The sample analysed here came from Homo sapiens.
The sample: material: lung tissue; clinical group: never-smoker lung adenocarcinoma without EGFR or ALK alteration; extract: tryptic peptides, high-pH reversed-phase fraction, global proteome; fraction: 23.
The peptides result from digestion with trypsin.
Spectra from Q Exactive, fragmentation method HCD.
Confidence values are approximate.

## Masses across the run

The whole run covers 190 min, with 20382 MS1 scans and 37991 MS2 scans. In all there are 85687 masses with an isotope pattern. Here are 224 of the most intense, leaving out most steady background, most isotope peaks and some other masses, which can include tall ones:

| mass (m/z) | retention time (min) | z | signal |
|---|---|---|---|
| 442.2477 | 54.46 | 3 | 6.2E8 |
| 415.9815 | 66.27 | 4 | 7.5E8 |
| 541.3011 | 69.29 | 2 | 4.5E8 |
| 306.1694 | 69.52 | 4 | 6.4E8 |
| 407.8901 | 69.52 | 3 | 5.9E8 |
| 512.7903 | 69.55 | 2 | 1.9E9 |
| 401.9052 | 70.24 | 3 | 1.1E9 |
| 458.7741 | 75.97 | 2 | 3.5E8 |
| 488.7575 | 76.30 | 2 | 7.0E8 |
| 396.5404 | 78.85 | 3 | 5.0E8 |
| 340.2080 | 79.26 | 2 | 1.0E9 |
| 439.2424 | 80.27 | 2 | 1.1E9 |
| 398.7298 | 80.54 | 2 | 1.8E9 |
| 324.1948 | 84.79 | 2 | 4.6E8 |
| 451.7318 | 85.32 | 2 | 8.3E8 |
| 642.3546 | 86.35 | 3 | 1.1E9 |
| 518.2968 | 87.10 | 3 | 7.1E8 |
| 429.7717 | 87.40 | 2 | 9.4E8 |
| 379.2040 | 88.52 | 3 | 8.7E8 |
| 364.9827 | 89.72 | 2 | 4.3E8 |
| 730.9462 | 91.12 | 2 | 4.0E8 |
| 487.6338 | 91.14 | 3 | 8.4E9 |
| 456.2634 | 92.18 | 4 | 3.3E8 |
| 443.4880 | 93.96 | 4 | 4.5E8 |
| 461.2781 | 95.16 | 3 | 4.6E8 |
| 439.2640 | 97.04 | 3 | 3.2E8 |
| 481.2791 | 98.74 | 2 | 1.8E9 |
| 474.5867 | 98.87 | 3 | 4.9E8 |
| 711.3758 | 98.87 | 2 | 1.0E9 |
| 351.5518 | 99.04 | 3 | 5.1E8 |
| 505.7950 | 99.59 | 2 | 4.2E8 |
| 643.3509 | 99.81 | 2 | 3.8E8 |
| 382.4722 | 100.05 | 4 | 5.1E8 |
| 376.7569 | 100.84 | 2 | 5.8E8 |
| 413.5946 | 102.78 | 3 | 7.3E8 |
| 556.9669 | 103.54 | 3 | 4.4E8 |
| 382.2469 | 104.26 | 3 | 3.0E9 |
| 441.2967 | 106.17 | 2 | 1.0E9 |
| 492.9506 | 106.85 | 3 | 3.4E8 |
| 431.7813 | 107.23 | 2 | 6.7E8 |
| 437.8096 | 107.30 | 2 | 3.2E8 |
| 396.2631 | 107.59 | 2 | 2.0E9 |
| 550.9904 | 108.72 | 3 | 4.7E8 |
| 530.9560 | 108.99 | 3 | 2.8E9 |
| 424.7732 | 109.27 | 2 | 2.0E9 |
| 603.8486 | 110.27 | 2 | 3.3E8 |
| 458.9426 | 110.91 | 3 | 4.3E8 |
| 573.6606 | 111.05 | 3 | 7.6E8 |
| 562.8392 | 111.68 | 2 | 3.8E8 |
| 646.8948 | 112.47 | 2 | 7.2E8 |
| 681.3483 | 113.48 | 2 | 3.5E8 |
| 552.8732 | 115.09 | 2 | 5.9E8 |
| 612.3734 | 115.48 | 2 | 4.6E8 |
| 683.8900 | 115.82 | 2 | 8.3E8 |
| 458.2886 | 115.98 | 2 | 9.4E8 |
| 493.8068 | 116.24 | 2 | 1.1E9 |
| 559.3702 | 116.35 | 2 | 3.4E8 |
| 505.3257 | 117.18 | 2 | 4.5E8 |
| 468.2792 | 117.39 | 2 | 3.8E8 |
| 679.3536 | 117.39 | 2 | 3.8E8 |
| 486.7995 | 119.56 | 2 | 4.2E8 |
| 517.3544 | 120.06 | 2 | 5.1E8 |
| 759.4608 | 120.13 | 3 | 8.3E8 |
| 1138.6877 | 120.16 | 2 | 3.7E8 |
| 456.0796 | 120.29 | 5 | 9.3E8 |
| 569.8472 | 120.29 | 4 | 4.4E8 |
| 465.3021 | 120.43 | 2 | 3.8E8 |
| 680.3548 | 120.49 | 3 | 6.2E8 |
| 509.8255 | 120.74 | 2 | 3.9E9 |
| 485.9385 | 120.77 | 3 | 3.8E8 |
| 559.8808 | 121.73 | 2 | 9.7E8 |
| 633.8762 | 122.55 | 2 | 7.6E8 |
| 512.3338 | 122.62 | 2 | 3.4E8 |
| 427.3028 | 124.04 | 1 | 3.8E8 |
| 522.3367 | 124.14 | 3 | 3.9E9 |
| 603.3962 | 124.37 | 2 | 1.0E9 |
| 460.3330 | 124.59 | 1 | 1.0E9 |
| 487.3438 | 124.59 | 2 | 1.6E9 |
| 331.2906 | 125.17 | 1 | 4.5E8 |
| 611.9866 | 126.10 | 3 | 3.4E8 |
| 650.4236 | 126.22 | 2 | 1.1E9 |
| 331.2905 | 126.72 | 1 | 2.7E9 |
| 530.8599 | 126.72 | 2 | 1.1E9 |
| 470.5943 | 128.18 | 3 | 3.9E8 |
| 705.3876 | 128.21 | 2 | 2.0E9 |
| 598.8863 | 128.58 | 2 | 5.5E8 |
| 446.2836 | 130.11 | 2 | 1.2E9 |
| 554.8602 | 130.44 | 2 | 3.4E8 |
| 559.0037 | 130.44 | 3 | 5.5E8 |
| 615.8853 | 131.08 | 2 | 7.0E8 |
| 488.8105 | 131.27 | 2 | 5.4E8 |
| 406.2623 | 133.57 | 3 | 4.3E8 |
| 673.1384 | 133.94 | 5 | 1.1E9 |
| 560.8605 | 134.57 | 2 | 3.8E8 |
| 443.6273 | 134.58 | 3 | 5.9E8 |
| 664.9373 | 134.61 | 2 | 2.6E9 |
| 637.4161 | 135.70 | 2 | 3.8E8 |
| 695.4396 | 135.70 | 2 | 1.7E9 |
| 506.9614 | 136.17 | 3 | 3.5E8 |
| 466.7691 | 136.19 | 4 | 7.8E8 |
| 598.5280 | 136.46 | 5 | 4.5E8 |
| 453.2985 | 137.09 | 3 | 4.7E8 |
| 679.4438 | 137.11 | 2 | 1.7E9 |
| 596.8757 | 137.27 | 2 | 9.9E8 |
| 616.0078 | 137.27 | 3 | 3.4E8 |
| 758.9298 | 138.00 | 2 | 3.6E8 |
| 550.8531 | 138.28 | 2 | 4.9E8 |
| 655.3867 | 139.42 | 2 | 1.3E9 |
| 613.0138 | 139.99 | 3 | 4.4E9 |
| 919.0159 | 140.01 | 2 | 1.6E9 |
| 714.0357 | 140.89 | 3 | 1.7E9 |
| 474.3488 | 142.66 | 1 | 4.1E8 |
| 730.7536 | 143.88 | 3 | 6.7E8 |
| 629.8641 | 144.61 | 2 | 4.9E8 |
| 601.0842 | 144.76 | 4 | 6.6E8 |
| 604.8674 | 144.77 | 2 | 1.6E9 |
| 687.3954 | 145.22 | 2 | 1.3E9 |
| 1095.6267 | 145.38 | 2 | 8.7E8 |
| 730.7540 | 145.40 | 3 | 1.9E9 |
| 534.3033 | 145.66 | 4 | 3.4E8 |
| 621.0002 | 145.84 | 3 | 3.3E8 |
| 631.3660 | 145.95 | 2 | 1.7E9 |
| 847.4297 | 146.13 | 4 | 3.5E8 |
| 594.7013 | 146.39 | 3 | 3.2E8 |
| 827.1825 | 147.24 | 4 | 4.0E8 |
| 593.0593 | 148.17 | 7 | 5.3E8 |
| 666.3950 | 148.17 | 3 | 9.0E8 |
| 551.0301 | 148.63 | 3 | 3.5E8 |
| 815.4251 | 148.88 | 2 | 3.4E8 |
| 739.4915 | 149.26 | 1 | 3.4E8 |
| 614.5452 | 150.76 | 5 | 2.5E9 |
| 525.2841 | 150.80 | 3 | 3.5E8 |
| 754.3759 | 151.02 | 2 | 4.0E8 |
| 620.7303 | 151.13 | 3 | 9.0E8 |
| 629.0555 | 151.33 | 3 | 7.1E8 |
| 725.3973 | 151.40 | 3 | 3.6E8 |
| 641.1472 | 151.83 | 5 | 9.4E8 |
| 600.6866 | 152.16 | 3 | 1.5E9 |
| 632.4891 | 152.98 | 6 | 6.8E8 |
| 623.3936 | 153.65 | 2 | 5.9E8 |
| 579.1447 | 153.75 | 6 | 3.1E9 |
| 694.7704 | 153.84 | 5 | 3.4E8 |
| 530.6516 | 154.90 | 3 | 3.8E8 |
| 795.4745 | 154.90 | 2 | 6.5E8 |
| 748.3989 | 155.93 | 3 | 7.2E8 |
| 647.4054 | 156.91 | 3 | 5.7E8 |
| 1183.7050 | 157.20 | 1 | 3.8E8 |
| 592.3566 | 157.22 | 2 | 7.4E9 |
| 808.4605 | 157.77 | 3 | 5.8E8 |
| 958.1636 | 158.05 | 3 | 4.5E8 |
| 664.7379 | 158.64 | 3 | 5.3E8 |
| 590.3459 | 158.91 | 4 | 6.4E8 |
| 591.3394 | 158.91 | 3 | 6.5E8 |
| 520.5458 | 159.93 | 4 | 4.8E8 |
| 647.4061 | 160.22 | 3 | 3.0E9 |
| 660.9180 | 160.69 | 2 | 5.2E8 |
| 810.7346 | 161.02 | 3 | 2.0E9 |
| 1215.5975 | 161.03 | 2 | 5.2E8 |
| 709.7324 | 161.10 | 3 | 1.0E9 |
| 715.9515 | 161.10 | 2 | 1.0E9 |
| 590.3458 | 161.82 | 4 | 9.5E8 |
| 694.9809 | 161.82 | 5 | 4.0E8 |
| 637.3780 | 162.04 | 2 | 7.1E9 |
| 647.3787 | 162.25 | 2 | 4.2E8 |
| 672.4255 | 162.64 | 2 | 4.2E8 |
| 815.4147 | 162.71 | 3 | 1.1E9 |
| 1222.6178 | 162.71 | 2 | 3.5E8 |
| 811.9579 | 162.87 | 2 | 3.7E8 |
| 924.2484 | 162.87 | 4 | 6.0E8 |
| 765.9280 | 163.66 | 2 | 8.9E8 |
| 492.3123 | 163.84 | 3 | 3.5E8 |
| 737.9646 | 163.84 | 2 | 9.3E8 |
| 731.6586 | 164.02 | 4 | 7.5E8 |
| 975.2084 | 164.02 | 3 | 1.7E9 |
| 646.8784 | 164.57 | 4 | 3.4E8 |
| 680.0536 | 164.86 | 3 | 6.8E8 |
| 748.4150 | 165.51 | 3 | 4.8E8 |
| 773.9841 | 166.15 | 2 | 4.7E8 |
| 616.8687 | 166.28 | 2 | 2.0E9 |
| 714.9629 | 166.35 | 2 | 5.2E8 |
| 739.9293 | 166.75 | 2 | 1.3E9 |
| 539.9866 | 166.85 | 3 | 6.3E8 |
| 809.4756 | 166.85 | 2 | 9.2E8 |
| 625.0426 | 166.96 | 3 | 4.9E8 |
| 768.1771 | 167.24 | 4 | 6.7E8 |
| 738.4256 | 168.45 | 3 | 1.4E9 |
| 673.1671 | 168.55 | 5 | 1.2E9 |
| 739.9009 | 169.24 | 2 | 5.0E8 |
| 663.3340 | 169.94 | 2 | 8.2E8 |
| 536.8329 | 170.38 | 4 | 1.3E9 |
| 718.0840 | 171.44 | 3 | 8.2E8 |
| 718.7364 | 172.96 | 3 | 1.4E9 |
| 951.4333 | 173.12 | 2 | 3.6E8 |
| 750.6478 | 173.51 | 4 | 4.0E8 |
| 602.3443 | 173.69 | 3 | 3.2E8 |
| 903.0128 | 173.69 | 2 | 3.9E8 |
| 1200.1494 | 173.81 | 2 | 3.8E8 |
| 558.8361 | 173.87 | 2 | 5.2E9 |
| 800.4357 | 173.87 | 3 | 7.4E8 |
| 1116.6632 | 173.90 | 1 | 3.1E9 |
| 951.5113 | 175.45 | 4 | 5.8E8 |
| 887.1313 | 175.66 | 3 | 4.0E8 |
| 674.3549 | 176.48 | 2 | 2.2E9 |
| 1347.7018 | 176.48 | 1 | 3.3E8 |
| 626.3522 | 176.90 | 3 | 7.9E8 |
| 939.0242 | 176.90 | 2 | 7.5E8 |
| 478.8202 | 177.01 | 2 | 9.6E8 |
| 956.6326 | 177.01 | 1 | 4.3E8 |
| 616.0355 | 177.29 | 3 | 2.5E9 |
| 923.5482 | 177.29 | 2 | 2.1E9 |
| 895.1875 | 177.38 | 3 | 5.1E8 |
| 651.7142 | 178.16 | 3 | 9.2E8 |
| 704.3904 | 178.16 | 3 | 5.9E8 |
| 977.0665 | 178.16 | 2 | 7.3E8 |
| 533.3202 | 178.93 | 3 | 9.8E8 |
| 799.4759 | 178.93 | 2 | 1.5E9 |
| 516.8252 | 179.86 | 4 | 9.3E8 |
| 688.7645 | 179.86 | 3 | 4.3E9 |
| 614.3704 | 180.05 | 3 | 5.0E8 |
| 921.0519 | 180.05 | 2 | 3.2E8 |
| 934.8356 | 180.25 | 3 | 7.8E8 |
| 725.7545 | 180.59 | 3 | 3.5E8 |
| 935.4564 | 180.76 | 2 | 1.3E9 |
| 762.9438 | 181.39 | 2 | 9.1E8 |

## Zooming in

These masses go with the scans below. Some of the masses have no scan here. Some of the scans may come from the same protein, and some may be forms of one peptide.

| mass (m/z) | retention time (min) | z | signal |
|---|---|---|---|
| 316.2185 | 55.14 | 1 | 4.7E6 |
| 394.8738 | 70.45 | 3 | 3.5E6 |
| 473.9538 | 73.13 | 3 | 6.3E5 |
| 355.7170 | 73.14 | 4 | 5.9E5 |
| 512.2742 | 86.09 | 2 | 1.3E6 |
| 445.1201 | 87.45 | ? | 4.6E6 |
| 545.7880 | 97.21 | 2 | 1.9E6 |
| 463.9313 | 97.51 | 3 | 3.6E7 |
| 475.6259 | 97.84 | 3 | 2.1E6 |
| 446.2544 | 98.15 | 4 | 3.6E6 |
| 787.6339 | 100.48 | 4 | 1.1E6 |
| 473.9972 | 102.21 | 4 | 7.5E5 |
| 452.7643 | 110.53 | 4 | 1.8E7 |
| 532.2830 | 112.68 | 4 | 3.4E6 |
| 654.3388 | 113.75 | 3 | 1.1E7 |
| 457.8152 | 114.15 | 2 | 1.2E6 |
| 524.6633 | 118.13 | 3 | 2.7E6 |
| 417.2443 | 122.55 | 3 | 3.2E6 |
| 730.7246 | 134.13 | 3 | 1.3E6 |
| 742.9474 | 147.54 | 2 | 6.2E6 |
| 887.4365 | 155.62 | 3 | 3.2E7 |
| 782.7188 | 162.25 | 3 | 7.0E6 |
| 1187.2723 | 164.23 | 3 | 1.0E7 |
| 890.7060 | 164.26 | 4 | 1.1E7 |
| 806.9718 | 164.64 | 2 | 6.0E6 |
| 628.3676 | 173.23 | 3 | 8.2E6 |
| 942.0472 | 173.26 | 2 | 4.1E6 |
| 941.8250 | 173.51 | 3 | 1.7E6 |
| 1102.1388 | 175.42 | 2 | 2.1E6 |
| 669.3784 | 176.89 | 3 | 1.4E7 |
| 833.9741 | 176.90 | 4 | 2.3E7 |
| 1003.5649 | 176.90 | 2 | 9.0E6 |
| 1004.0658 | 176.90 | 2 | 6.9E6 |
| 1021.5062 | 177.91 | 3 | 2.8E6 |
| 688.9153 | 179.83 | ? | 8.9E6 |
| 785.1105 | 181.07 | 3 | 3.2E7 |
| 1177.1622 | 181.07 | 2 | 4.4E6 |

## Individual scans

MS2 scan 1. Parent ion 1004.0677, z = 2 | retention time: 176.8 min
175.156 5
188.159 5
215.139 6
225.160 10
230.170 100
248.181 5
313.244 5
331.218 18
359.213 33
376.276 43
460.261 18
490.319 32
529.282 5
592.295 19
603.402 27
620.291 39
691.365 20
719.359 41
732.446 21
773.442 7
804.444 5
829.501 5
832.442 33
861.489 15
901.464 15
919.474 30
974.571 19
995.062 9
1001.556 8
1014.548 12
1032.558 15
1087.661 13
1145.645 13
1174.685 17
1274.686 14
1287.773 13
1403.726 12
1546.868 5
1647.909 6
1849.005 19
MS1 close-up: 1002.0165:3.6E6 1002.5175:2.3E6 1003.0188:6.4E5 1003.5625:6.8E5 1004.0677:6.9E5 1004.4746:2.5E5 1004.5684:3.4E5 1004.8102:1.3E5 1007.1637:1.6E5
Suggested sequence: [TMT6plex]-ETC[Carbamidomethyl]VLSLLEELNK[TMT6plex] isolated at M+1
Confidence in the match: confident
Annotation: 376.276 [y1], 490.319 [y2], 603.402 [y3], 732.446 [y4], 861.489 [y5], 974.571 [y6], 1087.661 [y7], 1174.685 [y8], 1287.773 [y9], 1546.868 [y11], 1647.909 [y12], 359.213 [b1], 460.261 [b2], 620.291 [b3], 719.359 [b4], 832.442 [b5], 919.474 [b6], 1032.558 [b7], 1145.645 [b8], 1274.686 [b9], 1403.726 [b10], 901.464 [b6-H2O], 1014.548 [b7-H2O], 331.218 [a1], 592.295 [a3], 691.365 [a4], 804.444 [a5], 230.170 [tag ion]

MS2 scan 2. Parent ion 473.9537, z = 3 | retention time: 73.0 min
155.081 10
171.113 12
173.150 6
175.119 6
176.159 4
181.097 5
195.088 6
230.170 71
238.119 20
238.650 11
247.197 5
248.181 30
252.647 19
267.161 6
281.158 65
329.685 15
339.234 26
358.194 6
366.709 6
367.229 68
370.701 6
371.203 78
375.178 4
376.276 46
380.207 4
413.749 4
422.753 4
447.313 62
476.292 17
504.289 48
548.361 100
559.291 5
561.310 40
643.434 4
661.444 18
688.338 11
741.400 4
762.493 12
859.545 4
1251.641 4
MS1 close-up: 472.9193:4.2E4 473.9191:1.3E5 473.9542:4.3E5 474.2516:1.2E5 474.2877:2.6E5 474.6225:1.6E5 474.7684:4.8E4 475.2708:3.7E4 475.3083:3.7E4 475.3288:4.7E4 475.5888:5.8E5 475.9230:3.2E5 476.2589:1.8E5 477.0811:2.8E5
Suggested sequence: [TMT6plex]-HHGPTITAK[TMT6plex]
Confidence in the match: confident
Annotation: 376.276 [y1], 447.313 [y2], 548.361 [y3], 661.444 [y4], 762.493 [y5], 859.545 [y6], 367.229 [b1], 504.289 [b2], 252.647 [b2 2+], 561.310 [b3], 281.158 [b3 2+], 329.685 [b4 2+], 380.207 [b5 2+], 643.434 [y4-H2O], 741.400 [b5-H2O], 371.203 [b5-H2O 2+], 339.234 [a1], 476.292 [a2], 155.081 [int GP], 195.088 [int HG], 230.170 [tag ion]

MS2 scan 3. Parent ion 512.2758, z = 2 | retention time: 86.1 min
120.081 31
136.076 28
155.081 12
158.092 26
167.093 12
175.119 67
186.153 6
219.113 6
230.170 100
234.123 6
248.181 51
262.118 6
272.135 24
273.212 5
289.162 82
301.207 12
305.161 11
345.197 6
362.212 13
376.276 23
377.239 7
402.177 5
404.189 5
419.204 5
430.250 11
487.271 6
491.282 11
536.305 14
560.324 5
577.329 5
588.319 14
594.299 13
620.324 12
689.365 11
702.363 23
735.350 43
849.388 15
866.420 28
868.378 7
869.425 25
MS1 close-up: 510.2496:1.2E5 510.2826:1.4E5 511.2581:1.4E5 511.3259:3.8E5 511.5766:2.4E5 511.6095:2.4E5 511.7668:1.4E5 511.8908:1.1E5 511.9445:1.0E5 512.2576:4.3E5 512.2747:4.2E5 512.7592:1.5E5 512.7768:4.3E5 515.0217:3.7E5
Suggested sequence: [TMT6plex]-AEGTNFR
Confidence in the match: confident
Annotation: 175.119 [y1], 594.299 [y5], 301.207 [b1], 430.250 [b2], 487.271 [b3], 588.319 [b4], 702.363 [b5], 158.092 [y1-NH3], 305.161 [y2-NH3], 419.204 [y3-NH3], 273.212 [a1], 560.324 [a4], 120.081 [imm. F], 230.170 [tag ion]

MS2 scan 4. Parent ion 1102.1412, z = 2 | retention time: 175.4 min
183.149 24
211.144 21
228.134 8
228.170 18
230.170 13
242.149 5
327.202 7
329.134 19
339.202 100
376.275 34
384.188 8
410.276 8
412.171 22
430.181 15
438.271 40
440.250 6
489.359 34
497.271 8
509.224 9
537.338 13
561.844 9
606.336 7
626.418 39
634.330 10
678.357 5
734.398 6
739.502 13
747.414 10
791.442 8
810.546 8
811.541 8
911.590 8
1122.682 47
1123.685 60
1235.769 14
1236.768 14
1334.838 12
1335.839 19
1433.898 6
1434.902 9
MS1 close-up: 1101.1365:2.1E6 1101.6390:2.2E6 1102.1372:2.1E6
Suggested sequence: no peptide assigned

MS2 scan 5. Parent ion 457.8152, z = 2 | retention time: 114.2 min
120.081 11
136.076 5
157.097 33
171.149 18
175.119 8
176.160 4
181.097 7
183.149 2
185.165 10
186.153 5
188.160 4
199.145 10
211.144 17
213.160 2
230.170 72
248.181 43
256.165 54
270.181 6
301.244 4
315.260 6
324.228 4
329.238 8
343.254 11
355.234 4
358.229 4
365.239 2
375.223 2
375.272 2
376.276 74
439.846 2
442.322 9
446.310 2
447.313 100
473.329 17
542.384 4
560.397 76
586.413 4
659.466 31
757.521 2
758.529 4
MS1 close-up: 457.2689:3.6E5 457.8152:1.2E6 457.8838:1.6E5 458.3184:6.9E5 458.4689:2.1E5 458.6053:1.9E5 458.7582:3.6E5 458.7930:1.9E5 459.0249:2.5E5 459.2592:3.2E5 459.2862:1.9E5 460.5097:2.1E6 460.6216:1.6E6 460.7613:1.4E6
Suggested sequence: GVVVLAK[TMT6plex]
Confidence in the match: confident
Annotation: 376.276 [y1], 447.313 [y2], 560.397 [y3], 659.466 [y4], 758.529 [y5], 157.097 [b2], 256.165 [b3], 355.234 [b4], 542.384 [y3-H2O], 171.149 [int VV-CO], 185.165 [int VL-CO], 199.145 [int VV], 213.160 [int VL], 230.170 [tag ion]

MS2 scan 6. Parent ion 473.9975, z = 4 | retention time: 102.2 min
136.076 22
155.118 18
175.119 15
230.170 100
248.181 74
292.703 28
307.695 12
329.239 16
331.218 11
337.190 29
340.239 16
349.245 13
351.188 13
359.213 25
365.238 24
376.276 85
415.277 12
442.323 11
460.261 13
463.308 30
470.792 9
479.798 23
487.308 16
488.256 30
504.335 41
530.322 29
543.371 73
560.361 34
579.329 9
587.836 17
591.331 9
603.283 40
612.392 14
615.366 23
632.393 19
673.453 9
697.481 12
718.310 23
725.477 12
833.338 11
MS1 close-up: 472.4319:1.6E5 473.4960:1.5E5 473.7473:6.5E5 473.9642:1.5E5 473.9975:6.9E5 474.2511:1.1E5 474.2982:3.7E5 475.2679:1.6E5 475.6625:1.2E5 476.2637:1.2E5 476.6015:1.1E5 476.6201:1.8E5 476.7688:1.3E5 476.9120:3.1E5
Suggested sequence: [TMT6plex]-EEDDDTERLPSK[TMT6plex] isolated at M+1
Confidence in the match: confident
Annotation: 376.276 [y1], 463.308 [y2], 560.361 [y3], 415.277 [y5 2+], 479.798 [y6 2+], 530.322 [y7 2+], 587.836 [y8 2+], 359.213 [b1], 488.256 [b2], 603.283 [b3], 718.310 [b4], 833.338 [b5], 470.792 [y6-H2O 2+], 331.218 [a1], 460.261 [a2], 230.170 [tag ion]

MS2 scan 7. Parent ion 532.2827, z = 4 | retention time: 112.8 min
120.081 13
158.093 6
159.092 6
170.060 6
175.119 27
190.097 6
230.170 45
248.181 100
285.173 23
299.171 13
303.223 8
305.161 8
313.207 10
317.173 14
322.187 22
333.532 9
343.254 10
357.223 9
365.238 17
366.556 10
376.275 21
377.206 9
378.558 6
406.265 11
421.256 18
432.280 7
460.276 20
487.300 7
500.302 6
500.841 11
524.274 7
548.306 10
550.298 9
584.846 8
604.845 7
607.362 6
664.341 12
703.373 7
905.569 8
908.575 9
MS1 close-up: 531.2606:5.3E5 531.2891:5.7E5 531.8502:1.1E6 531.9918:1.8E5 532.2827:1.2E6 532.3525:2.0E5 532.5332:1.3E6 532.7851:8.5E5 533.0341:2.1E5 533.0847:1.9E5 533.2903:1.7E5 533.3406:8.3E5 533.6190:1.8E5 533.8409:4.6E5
Suggested sequence: unassigned

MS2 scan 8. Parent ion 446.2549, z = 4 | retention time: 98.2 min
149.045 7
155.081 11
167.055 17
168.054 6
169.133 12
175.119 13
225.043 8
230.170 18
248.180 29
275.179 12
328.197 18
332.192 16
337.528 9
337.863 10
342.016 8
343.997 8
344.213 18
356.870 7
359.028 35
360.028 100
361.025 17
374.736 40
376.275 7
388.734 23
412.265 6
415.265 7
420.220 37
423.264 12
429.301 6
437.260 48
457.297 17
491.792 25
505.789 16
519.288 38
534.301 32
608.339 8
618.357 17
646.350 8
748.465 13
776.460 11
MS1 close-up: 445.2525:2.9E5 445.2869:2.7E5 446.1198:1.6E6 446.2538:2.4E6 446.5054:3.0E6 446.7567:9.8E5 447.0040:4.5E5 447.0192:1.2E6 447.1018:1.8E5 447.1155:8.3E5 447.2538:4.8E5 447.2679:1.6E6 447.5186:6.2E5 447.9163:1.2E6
Suggested sequence: [TMT6plex]-RYNIPHGPVVGSTR
Confidence in the match: confident
Annotation: 175.119 [y1], 420.220 [y4], 519.288 [y5], 618.357 [y6], 332.192 [b3 2+], 776.460 [b4], 388.734 [b4 2+], 437.260 [b5 2+], 505.789 [b6 2+], 337.528 [b6 3+], 534.301 [b7 2+], 646.350 [b3-NH3], 748.465 [a4], 230.170 [tag ion], 337.863 [b6 3+ isotope]

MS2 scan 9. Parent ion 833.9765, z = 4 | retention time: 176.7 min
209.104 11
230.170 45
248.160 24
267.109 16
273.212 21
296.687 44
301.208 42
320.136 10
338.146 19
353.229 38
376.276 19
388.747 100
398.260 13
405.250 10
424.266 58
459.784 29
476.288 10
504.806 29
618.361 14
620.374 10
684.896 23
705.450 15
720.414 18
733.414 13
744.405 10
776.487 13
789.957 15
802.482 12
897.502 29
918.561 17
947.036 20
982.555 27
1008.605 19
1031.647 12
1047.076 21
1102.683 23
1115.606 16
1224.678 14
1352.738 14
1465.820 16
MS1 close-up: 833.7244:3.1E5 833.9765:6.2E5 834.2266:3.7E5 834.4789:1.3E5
Suggested sequence: [TMT6plex]-APPPLAAALAHEAVSQLLQTDLSEFRK[TMT6plex] isolated at M+1
Confidence in the match: confident
Annotation: 376.276 [y1], 1008.605 [y6], 504.806 [y6 2+], 1224.678 [y8], 1352.738 [y9], 1465.820 [y10], 733.414 [y10 2+], 789.957 [y11 2+], 897.502 [y13 2+], 947.036 [y14 2+], 982.555 [y15 2+], 1047.076 [y16 2+], 1115.606 [y17 2+], 301.208 [b1], 398.260 [b2], 705.450 [b5], 776.487 [b6], 918.561 [b8], 1031.647 [b9], 1102.683 [b10], 620.374 [b11 2+], 684.896 [b12 2+], 720.414 [b13 2+], 273.212 [a1], 209.104 [int AH], 267.109 [int HE], 320.136 [int AHE-H2O], 338.146 [int AHE], 405.250 [int PPPL], 476.288 [int PPPLA], 230.170 [tag ion]

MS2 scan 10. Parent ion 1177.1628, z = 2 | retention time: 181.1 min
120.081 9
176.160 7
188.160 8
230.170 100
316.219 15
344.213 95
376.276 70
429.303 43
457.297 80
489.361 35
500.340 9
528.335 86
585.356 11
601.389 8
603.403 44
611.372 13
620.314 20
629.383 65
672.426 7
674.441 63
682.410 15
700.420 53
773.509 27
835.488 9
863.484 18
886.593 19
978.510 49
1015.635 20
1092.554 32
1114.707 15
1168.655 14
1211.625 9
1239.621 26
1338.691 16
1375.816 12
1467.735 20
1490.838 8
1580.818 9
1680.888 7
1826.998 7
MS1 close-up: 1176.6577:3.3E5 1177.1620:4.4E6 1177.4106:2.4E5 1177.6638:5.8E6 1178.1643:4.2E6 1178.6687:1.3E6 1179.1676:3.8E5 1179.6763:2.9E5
Suggested sequence: [TMT6plex]-NLATAYDNFVELVANLK[TMT6plex]
Confidence in the match: confident
Annotation: 376.276 [y1], 489.361 [y2], 603.403 [y3], 674.441 [y4], 773.509 [y5], 886.593 [y6], 1015.635 [y7], 1114.707 [y8], 1375.816 [y10], 1490.838 [y11], 344.213 [b1], 457.297 [b2], 528.335 [b3], 629.383 [b4], 700.420 [b5], 863.484 [b6], 978.510 [b7], 1092.554 [b8], 1239.621 [b9], 1338.691 [b10], 1467.735 [b11], 1580.818 [b12], 611.372 [b4-H2O], 682.410 [b5-H2O], 316.219 [a1], 429.303 [a2], 500.340 [a3], 601.389 [a4], 672.426 [a5], 835.488 [a6], 1211.625 [a9], 1168.655 [p-NH3 2+], 120.081 [imm. F], 230.170 [tag ion]

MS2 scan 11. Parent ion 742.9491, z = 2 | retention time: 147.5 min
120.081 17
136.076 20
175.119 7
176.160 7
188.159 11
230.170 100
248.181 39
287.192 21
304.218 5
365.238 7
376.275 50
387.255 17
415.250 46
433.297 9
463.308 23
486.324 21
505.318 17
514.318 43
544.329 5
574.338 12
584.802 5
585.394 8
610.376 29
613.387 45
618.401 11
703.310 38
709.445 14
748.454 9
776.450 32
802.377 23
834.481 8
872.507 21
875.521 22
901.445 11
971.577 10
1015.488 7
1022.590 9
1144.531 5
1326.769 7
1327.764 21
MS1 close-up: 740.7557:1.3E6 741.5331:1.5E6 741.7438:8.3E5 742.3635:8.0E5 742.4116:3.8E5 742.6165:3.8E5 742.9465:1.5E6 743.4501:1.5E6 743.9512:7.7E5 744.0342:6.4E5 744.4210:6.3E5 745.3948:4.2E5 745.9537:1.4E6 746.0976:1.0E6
Suggested sequence: [TMT6plex]-GQVVYVFSK[TMT6plex]
Confidence in the match: confident
Annotation: 376.275 [y1], 463.308 [y2], 610.376 [y3], 709.445 [y4], 872.507 [y5], 971.577 [y6], 287.192 [b1], 415.250 [b2], 514.318 [b3], 613.387 [b4], 776.450 [b5], 875.521 [b6], 1022.590 [b7], 387.255 [a2], 486.324 [a3], 585.394 [a4], 748.454 [a5], 120.081 [imm. F], 136.076 [imm. Y], 230.170 [tag ion]

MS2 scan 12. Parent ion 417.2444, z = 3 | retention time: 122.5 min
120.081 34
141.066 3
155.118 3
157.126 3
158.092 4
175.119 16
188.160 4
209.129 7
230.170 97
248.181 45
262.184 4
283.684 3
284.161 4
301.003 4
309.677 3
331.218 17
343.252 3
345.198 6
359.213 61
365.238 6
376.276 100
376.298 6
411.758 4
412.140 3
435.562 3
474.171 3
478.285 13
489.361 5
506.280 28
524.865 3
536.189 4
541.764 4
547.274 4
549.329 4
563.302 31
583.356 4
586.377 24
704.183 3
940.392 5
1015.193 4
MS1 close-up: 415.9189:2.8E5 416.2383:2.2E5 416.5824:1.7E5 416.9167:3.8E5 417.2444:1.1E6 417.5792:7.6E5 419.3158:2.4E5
Suggested sequence: no peptide assigned

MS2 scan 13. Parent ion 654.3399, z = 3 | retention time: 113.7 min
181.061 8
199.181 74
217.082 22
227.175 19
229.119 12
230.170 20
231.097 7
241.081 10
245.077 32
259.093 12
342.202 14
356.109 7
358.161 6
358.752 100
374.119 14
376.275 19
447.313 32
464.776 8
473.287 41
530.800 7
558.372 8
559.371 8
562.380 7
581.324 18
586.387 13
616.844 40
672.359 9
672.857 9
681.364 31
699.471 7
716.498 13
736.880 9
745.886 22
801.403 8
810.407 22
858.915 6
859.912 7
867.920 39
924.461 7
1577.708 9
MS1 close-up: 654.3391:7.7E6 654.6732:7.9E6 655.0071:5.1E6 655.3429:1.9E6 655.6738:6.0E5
Suggested sequence: LLDEEEATDNDLRAK[TMT6plex]
Confidence in the match: confident
Annotation: 376.275 [y1], 447.313 [y2], 716.498 [y4], 358.752 [y4 2+], 473.287 [y6 2+], 530.800 [y7 2+], 581.324 [y8 2+], 616.844 [y9 2+], 681.364 [y10 2+], 745.886 [y11 2+], 810.407 [y12 2+], 867.920 [y13 2+], 924.461 [y14 2+], 227.175 [b2], 342.202 [b3], 586.387 [y3-NH3], 699.471 [y4-NH3], 464.776 [y6-NH3 2+], 672.359 [y10-H2O 2+], 672.857 [y10-NH3 2+], 736.880 [y11-H2O 2+], 801.403 [y12-H2O 2+], 858.915 [y13-H2O 2+], 199.181 [a2], 217.082 [int TD], 229.119 [int LD], 231.097 [int EE-CO], 241.081 [int EE-H2O], 245.077 [int DE], 259.093 [int EE], 356.109 [int DEE-H2O], 358.161 [int LDE], 374.119 [int DEE], 230.170 [tag ion]

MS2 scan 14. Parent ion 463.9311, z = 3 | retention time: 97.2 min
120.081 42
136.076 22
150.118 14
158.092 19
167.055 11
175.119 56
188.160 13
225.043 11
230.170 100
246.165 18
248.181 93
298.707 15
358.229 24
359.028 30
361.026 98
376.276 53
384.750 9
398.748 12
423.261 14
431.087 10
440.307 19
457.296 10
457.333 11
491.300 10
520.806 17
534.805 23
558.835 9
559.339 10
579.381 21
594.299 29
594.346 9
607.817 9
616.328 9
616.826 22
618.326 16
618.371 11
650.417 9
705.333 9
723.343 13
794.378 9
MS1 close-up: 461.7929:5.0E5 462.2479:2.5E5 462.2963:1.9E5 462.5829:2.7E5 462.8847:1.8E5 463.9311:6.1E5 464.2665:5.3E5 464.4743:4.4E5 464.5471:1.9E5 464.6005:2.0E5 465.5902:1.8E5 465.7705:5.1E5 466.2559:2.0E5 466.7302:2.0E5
Suggested sequence: [TMT6plex]-PLRAEGTNFR
Confidence in the match: confident
Annotation: 175.119 [y1], 594.299 [y5], 723.343 [y6], 794.378 [y7], 440.307 [b2], 298.707 [b3 2+], 398.748 [b5 2+], 534.805 [b8 2+], 158.092 [y1-NH3], 705.333 [y6-H2O], 579.381 [b3-NH3], 650.417 [b4-NH3], 120.081 [imm. F], 230.170 [tag ion]

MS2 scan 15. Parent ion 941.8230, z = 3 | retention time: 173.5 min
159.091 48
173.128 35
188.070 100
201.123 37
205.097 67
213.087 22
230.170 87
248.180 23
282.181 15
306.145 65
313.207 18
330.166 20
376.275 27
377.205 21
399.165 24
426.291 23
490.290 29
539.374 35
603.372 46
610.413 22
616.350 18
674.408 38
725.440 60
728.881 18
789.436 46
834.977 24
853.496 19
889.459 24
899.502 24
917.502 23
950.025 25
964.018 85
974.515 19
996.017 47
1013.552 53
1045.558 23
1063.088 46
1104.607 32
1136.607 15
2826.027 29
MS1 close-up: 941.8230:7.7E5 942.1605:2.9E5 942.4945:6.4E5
Suggested sequence: [TMT6plex]-M[Oxidation]LLADQGQSWK[TMT6plex]EEVVTVETW
Confidence in the match: confident
Annotation: 205.097 [y1], 306.145 [y2], 377.205 [b1], 490.290 [b2], 603.372 [b3], 674.408 [b4], 789.436 [b5], 917.502 [b6], 974.515 [b7], 996.017 [b13 2+], 1045.558 [b14 2+], 426.291 [b2-CH4SO], 539.374 [b3-CH4SO], 610.413 [b4-CH4SO], 725.440 [b5-CH4SO], 853.496 [b6-CH4SO], 1136.607 [b16-H2O 2+], 330.166 [int TVE], 616.350 [int K[TMT6plex]EE], 159.091 [imm. W], 230.170 [tag ion]

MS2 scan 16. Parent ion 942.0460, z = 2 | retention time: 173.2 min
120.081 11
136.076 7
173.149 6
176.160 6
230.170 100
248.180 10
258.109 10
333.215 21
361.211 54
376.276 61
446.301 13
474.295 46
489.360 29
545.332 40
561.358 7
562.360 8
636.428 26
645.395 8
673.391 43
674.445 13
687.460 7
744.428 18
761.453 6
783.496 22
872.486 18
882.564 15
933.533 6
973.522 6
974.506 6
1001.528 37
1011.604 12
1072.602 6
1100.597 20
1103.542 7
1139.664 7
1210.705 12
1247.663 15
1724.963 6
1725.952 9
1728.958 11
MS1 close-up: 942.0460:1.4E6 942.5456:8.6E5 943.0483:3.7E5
Suggested sequence: [TMT6plex]-MLAQAQEVFFLK[TMT6plex]
Confidence in the match: confident
Annotation: 376.276 [y1], 489.360 [y2], 636.428 [y3], 783.496 [y4], 882.564 [y5], 1011.604 [y6], 1139.664 [y7], 1210.705 [y8], 361.211 [b1], 474.295 [b2], 545.332 [b3], 673.391 [b4], 744.428 [b5], 872.486 [b6], 1001.528 [b7], 1100.597 [b8], 1247.663 [b9], 333.215 [a1], 446.301 [a2], 645.395 [a4], 1072.602 [a8], 933.533 [p-NH3 2+], 258.109 [int QE], 120.081 [imm. F], 230.170 [tag ion]

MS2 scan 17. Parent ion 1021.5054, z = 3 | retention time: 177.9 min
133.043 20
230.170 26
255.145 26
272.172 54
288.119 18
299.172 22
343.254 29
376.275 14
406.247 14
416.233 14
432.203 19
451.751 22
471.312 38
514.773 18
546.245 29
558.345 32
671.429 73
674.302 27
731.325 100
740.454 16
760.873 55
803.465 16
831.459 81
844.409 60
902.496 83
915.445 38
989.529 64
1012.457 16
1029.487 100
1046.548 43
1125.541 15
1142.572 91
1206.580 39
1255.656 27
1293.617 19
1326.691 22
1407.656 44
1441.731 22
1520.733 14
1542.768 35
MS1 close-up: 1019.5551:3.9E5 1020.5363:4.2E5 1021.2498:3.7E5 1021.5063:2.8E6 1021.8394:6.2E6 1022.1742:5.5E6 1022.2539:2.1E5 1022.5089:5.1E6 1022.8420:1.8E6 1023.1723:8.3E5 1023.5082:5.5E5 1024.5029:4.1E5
Suggested sequence: [TMT6plex]-LQSLC[Carbamidomethyl]ASGC[Carbamidomethyl]SNITDAILNALGQNC[Carbamidomethyl]PR
Confidence in the match: confident
Annotation: 272.172 [y2], 432.203 [y3], 546.245 [y4], 674.302 [y5], 731.325 [y6], 844.409 [y7], 915.445 [y8], 1029.487 [y9], 1142.572 [y10], 1255.656 [y11], 1326.691 [y12], 1441.731 [y13], 1542.768 [y14], 343.254 [b1], 471.312 [b2], 558.345 [b3], 671.429 [b4], 831.459 [b5], 902.496 [b6], 989.529 [b7], 1046.548 [b8], 1206.580 [b9], 1293.617 [b10], 1407.656 [b11], 1520.733 [b12], 255.145 [y2-NH3], 1012.457 [y9-NH3], 1125.541 [y10-NH3], 803.465 [a5], 288.119 [int TDA], 299.172 [int LNA], 133.043 [imm. C(cam)], 230.170 [tag ion]

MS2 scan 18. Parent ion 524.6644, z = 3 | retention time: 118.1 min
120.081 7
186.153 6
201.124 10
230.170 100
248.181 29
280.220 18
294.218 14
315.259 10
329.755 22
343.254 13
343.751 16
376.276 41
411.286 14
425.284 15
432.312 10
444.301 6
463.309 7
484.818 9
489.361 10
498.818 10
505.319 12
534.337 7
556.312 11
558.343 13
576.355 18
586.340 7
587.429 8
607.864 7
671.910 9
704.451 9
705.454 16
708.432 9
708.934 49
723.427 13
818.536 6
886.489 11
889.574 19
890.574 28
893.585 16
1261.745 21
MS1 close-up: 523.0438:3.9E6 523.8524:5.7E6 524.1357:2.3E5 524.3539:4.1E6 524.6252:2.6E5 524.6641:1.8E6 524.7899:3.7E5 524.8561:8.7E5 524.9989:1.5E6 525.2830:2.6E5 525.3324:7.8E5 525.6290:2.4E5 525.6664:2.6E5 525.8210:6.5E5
Suggested sequence: [TMT6plex]-K[TMT6plex]VYFAEK[TMT6plex]
Confidence in the match: confident
Annotation: 376.276 [y1], 505.319 [y2], 576.355 [y3], 723.427 [y4], 886.489 [y5], 587.429 [b1], 294.218 [b1 2+], 343.751 [b2 2+], 425.284 [b3 2+], 498.818 [b4 2+], 534.337 [b5 2+], 558.343 [y3-H2O], 120.081 [imm. F], 230.170 [tag ion]

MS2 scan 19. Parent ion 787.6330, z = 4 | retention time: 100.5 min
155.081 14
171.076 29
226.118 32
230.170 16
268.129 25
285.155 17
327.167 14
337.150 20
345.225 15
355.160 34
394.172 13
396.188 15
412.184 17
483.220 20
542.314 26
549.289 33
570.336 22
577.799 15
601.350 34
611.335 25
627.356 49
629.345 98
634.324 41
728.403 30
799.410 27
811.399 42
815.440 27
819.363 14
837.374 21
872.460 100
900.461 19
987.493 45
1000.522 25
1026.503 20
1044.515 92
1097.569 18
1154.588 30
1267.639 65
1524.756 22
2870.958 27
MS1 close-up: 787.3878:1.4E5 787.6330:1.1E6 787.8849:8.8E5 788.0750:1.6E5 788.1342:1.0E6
Suggested sequence: [TMT6plex]-GPTGSP[Oxidation]GTSGPP[Oxidation]GSAGPP[Oxidation]GSP[Oxidation]GPQGSTGPQGIR
Confidence in the match: likely
Annotation: 345.225 [y3], 570.336 [y5], 627.356 [y6], 728.403 [y7], 815.440 [y8], 872.460 [y9], 1000.522 [y10], 1097.569 [y11], 549.289 [y11 2+], 1154.588 [y12], 577.799 [y12 2+], 1267.639 [y13], 634.324 [y13 2+], 811.399 [y17 2+], 542.314 [b4], 629.345 [b5], 799.410 [b7], 900.461 [b8], 987.493 [b9], 1044.515 [b10], 611.335 [b5-H2O], 1026.503 [b10-H2O], 601.350 [a5], 155.081 [int GP], 171.076 [int P[Oxidation]G], 226.118 [int PQ], 268.129 [int GPP[Oxidation]], 355.160 [int SGPP[Oxidation]], 396.188 [int P[Oxidation]GPQ], 483.220 [int PP[Oxidation]GSAG], 230.170 [tag ion]

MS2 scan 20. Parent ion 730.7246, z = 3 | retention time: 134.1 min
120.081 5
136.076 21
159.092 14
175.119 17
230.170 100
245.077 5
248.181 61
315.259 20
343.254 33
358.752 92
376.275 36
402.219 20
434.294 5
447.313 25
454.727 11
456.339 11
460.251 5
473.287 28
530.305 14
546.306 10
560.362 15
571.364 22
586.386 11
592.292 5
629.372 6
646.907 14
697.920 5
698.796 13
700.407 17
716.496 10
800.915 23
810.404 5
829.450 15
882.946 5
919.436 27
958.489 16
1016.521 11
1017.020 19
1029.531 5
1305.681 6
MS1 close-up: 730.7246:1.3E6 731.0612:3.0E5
Compared with scan 13, the neutral mass is about 229.15 Da heavier. Recurring here: that scan's y1, y2, y4, y4 2+, y6 2+ and y12 2+. Shifted by that mass: scan 13's b2 to 456.339, b3 to 571.364.
Suggested sequence: [TMT6plex]-LLDEEEATDNDLRAK[TMT6plex]
Confidence in the match: confident
Annotation: 376.275 [y1], 447.313 [y2], 716.496 [y4], 358.752 [y4 2+], 473.287 [y6 2+], 810.404 [y12 2+], 343.254 [b1], 456.339 [b2], 571.364 [b3], 700.407 [b4], 829.450 [b5], 958.489 [b6], 1029.531 [b7], 586.386 [y3-NH3], 315.259 [a1], 245.077 [int DE], 230.170 [tag ion]

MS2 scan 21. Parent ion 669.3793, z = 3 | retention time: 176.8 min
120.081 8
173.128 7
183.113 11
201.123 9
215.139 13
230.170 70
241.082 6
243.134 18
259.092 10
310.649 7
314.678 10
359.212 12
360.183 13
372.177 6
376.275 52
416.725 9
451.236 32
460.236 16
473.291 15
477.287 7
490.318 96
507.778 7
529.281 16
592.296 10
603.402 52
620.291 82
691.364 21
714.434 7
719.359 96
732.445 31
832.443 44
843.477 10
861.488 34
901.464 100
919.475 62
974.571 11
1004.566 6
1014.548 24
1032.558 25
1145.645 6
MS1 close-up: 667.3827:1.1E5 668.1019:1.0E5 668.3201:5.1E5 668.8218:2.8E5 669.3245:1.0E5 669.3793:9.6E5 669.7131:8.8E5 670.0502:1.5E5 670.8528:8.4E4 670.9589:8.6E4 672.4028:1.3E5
Suggested sequence: [TMT6plex]-ETC[Carbamidomethyl]VLSLLEELNK[TMT6plex]
Confidence in the match: confident
Annotation: 376.275 [y1], 490.318 [y2], 603.402 [y3], 732.445 [y4], 861.488 [y5], 974.571 [y6], 359.212 [b1], 620.291 [b3], 719.359 [b4], 832.443 [b5], 919.475 [b6], 1032.558 [b7], 1145.645 [b8], 473.291 [y2-NH3], 714.434 [y4-H2O], 843.477 [y5-H2O], 901.464 [b6-H2O], 1014.548 [b7-H2O], 592.296 [a3], 691.364 [a4], 1004.566 [a7], 173.128 [int LS-CO], 183.113 [int LS-H2O], 201.123 [int LS], 215.139 [int LE-CO], 241.082 [int EE-H2O], 243.134 [int LE], 259.092 [int EE], 372.177 [int LEE], 230.170 [tag ion]

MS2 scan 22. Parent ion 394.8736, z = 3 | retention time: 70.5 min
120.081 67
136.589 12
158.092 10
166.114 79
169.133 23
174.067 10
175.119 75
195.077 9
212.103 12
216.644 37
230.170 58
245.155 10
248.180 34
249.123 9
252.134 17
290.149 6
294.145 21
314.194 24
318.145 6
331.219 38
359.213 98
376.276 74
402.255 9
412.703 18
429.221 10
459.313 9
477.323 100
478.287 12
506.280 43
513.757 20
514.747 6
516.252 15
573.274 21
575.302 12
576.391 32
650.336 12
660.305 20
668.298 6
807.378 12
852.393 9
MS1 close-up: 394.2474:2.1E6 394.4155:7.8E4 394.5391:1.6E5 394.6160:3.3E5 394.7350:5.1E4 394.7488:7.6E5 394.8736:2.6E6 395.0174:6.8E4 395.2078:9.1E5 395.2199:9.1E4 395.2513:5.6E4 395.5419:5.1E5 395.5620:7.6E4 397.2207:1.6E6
Suggested sequence: [TMT6plex]-EFSGSDRR
Confidence in the match: confident
Annotation: 175.119 [y1], 331.219 [y2], 166.114 [y2 2+], 412.703 [y7 2+], 359.213 [b1], 506.280 [b2], 650.336 [b4], 852.393 [b6], 158.092 [y1-NH3], 314.194 [y2-NH3], 429.221 [y3-NH3], 516.252 [y4-NH3], 573.274 [y5-NH3], 660.305 [y6-NH3], 807.378 [y7-NH3], 575.302 [b3-H2O], 478.287 [a2], 120.081 [imm. F], 230.170 [tag ion]

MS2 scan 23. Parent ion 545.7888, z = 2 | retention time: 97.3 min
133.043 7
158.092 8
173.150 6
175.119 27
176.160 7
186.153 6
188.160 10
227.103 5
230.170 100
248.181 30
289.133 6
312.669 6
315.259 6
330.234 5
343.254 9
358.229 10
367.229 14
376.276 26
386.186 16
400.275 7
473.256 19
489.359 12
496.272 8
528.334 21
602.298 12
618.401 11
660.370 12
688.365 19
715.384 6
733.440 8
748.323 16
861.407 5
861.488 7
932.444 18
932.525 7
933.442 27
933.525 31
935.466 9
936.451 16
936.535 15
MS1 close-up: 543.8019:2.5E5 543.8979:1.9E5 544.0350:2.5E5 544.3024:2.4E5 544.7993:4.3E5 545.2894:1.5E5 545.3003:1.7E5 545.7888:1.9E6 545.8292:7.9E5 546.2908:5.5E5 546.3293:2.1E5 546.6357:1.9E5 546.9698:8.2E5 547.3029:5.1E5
Suggested sequence: [TMT6plex]-IGQC[Carbamidomethyl]PMR
Confidence in the match: probable
Annotation: 175.119 [y1], 748.323 [y6], 343.254 [b1], 400.275 [b2], 528.334 [b3], 688.365 [b4], 158.092 [y1-NH3], 289.133 [y2-NH3], 386.186 [y3-NH3], 315.259 [a1], 660.370 [a4], 133.043 [imm. C(cam)], 230.170 [tag ion]

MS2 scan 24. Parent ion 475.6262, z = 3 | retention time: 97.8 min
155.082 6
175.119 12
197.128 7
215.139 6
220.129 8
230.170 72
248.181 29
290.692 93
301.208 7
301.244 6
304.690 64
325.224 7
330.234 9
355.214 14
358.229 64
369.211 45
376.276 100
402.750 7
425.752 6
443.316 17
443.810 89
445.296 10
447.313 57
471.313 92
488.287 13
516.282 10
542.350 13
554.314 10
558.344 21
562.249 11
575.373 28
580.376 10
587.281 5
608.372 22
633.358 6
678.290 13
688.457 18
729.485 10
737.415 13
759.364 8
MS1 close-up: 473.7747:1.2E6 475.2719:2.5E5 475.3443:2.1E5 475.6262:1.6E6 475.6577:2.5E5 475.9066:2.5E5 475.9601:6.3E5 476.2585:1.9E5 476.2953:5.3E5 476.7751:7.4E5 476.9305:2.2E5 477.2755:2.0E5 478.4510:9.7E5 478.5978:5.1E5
Suggested sequence: [TMT6plex]-QLHELQAK[TMT6plex]
Confidence in the match: confident
Annotation: 376.276 [y1], 447.313 [y2], 575.373 [y3], 688.457 [y4], 358.229 [b1], 471.313 [b2], 608.372 [b3], 304.690 [b3 2+], 737.415 [b4], 369.211 [b4 2+], 425.752 [b5 2+], 558.344 [y3-NH3], 330.234 [a1], 443.316 [a2], 580.376 [a3], 230.170 [tag ion]

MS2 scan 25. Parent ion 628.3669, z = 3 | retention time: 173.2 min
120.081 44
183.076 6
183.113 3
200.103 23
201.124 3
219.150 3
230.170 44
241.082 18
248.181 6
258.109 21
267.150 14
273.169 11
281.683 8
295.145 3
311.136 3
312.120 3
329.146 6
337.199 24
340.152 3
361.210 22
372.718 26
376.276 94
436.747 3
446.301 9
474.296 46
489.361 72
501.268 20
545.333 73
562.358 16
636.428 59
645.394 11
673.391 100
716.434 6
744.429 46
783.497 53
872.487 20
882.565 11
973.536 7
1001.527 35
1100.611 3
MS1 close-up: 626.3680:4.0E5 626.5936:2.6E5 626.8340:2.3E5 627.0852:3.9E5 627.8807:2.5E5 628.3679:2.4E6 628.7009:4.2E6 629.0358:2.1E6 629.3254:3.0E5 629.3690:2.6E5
The same neutral mass as scan 16, at another charge and at about the same time. Shared peaks include scan 16's b5, b6, b7, y1, y2, y3, y4 and y5.
Suggested sequence: [TMT6plex]-MLAQAQEVFFLK[TMT6plex]
Confidence in the match: confident
Annotation: 376.276 [y1], 489.361 [y2], 636.428 [y3], 783.497 [y4], 882.565 [y5], 361.210 [b1], 474.296 [b2], 545.333 [b3], 673.391 [b4], 744.429 [b5], 872.487 [b6], 1001.527 [b7], 446.301 [a2], 645.394 [a4], 716.434 [a5], 973.536 [a7], 200.103 [int AQ], 258.109 [int QE], 267.150 [int FF-CO], 295.145 [int FF], 311.136 [int AQE-H2O], 329.146 [int AQE], 120.081 [imm. F], 230.170 [tag ion]

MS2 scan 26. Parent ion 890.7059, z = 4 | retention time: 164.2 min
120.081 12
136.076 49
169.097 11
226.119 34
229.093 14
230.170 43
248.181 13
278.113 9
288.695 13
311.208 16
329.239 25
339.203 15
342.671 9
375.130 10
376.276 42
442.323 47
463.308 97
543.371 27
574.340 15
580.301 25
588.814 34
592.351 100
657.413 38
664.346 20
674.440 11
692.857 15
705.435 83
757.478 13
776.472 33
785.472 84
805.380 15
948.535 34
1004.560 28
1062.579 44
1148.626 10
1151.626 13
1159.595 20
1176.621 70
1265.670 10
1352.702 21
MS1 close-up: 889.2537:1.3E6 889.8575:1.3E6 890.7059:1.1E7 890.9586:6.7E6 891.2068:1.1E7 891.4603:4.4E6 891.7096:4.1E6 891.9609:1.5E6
Suggested sequence: [TMT6plex]-VITNQYNNPAGLYSSENISNFNNALESK[TMT6plex]
Confidence in the match: confident
Annotation: 376.276 [y1], 463.308 [y2], 592.351 [y3], 705.435 [y4], 776.472 [y5], 1004.560 [y7], 1151.626 [y8], 1265.670 [y9], 1352.702 [y10], 329.239 [b1], 442.323 [b2], 543.371 [b3], 657.413 [b4], 785.472 [b5], 948.535 [b6], 1062.579 [b7], 1176.621 [b8], 574.340 [y3-H2O], 1159.595 [b8-NH3], 757.478 [a5], 1148.626 [a8], 169.097 [int PA], 226.119 [int PAG], 229.093 [int NN], 278.113 [int YN], 339.203 [int PAGL], 120.081 [imm. F], 136.076 [imm. Y], 230.170 [tag ion]

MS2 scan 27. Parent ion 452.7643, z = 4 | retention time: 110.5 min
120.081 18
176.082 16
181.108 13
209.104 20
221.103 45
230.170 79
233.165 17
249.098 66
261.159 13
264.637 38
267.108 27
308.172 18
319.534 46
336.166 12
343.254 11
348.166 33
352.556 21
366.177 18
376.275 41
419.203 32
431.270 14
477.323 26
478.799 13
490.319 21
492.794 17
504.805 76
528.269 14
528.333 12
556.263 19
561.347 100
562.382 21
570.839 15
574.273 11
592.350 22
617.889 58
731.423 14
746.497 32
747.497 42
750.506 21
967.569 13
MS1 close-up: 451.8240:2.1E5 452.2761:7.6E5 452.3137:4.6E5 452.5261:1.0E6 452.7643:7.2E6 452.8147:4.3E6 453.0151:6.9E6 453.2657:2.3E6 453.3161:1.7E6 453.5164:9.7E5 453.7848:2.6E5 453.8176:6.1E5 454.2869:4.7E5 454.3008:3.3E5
Suggested sequence: EHVAHLLFLRDTK[TMT6plex]
Confidence in the match: confident
Annotation: 376.275 [y1], 477.323 [y2], 592.350 [y3], 431.270 [y5 2+], 504.805 [y6 2+], 561.347 [y7 2+], 617.889 [y8 2+], 267.108 [b2], 366.177 [b3], 574.273 [b5], 731.423 [y4-NH3], 249.098 [b2-H2O], 348.166 [b3-H2O], 419.203 [b4-H2O], 556.263 [b5-H2O], 181.108 [int AH-CO], 209.104 [int AH], 233.165 [int LF-CO], 261.159 [int LF], 308.172 [int HVA], 120.081 [imm. F], 230.170 [tag ion]

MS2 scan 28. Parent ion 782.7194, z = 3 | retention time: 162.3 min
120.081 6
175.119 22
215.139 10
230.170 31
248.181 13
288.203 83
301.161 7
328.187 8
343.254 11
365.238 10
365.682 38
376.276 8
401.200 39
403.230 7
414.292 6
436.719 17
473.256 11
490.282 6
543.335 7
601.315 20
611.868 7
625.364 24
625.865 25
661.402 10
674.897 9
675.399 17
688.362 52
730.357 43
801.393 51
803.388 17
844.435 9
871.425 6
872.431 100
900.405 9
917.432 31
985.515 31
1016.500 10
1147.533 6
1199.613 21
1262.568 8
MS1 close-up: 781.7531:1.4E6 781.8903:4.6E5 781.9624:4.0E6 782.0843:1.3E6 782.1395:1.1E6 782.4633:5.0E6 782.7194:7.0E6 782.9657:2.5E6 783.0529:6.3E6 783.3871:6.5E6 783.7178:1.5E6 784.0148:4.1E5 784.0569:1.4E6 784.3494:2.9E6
Suggested sequence: [TMT6plex]-DQQEAALVDMVNDGVEDLR
Confidence in the match: confident
Annotation: 175.119 [y1], 288.203 [y2], 403.230 [y3], 688.362 [y6], 803.388 [y7], 917.432 [y8], 1016.500 [y9], 1147.533 [y10], 1262.568 [y11], 473.256 [b2], 601.315 [b3], 730.357 [b4], 801.393 [b5], 872.431 [b6], 985.515 [b7], 1199.613 [b9], 900.405 [y8-NH3], 844.435 [a6], 328.187 [int LVD], 230.170 [tag ion]

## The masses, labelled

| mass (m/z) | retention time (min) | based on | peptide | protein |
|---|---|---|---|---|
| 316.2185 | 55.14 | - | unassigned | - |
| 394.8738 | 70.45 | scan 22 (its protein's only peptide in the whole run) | [TMT6plex]-EFSGSDRR | SNW1 (rests on one peptide) |
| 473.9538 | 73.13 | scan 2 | [TMT6plex]-HHGPTITAK[TMT6plex] | AMBP |
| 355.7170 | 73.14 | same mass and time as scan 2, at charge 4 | [TMT6plex]-HHGPTITAK[TMT6plex] | AMBP |
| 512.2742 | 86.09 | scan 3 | [TMT6plex]-AEGTNFR | PDCD6IP |
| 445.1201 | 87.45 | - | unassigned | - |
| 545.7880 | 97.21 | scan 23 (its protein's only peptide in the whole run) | [TMT6plex]-IGQC[Carbamidomethyl]PMR | CRYL1 (rests on one peptide) |
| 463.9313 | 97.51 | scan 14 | [TMT6plex]-PLRAEGTNFR | PDCD6IP |
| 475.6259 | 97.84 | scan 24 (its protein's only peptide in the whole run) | [TMT6plex]-QLHELQAK[TMT6plex] | PHF21A (rests on one peptide) |
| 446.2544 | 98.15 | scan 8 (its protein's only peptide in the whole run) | [TMT6plex]-RYNIPHGPVVGSTR | EMD (rests on one peptide) |
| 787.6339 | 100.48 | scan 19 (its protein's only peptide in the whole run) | [TMT6plex]-GPTGSP[Oxidation]GTSGPP[Oxidation]GSAGPP[Oxidation]GSP[Oxidation]GPQGSTGPQGIR (uncertain) | COL5A2, if the peptide is right (rests on one peptide) |
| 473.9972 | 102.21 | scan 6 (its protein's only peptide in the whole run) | [TMT6plex]-EEDDDTERLPSK[TMT6plex] isolated at M+1 | CNPY4 (rests on one peptide) |
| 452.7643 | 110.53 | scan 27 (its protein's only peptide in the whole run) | EHVAHLLFLRDTK[TMT6plex] | ORM2 (rests on one peptide) |
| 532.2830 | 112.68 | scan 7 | unassigned | - |
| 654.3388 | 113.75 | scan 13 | LLDEEEATDNDLRAK[TMT6plex] | PDCD6IP |
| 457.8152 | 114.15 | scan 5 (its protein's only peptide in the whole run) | GVVVLAK[TMT6plex] | AKR1C3 (or a close relative) (rests on one peptide) |
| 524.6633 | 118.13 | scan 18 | [TMT6plex]-K[TMT6plex]VYFAEK[TMT6plex] | CRIP2 |
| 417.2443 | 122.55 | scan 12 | unassigned | - |
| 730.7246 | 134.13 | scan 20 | [TMT6plex]-LLDEEEATDNDLRAK[TMT6plex] | PDCD6IP |
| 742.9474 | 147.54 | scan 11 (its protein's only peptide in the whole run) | [TMT6plex]-GQVVYVFSK[TMT6plex] | MIA (rests on one peptide) |
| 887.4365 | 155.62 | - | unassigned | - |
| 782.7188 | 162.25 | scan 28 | [TMT6plex]-DQQEAALVDMVNDGVEDLR | GSTP1 |
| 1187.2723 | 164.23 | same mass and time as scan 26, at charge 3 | [TMT6plex]-VITNQYNNPAGLYSSENISNFNNALESK[TMT6plex] | PDLIM1 |
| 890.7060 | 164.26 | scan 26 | [TMT6plex]-VITNQYNNPAGLYSSENISNFNNALESK[TMT6plex] | PDLIM1 |
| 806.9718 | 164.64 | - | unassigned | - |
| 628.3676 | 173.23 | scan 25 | [TMT6plex]-MLAQAQEVFFLK[TMT6plex] | PDCD6IP |
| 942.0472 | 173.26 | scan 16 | [TMT6plex]-MLAQAQEVFFLK[TMT6plex] | PDCD6IP |
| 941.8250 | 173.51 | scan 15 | [TMT6plex]-M[Oxidation]LLADQGQSWK[TMT6plex]EEVVTVETW | GSTP1 |
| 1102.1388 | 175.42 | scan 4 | unassigned | - |
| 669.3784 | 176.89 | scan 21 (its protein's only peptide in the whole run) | [TMT6plex]-ETC[Carbamidomethyl]VLSLLEELNK[TMT6plex] | ADGRF1 (rests on one peptide) |
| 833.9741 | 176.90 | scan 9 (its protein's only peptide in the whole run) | [TMT6plex]-APPPLAAALAHEAVSQLLQTDLSEFRK[TMT6plex] isolated at M+1 | PPM1F (rests on one peptide) |
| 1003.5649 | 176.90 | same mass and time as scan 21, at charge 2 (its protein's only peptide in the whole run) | [TMT6plex]-ETC[Carbamidomethyl]VLSLLEELNK[TMT6plex] | ADGRF1 (rests on one peptide) |
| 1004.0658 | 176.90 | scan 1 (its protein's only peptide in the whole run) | [TMT6plex]-ETC[Carbamidomethyl]VLSLLEELNK[TMT6plex] isolated at M+1 | ADGRF1 (rests on one peptide) |
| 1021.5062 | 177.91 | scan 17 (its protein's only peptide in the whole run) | [TMT6plex]-LQSLC[Carbamidomethyl]ASGC[Carbamidomethyl]SNITDAILNALGQNC[Carbamidomethyl]PR | FBXL20 (rests on one peptide) |
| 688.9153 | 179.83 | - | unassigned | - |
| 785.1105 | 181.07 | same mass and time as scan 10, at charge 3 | [TMT6plex]-NLATAYDNFVELVANLK[TMT6plex] | PDCD6IP |
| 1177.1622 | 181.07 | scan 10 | [TMT6plex]-NLATAYDNFVELVANLK[TMT6plex] | PDCD6IP |

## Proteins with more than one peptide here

- Scans 3, 10, 13, 14, 16, 20 and 25: 5 peptides of Programmed cell death 6-interacting protein (PDCD6IP, Q8WUM4). These scans cover residues 191-202, 457-471, 487-496 and 655-671 of its 868 residues.
- Scans 15 and 28: 2 peptides of Glutathione S-transferase P (GSTP1, P09211). These scans cover residues 20-39 and 83-101 of its 210 residues.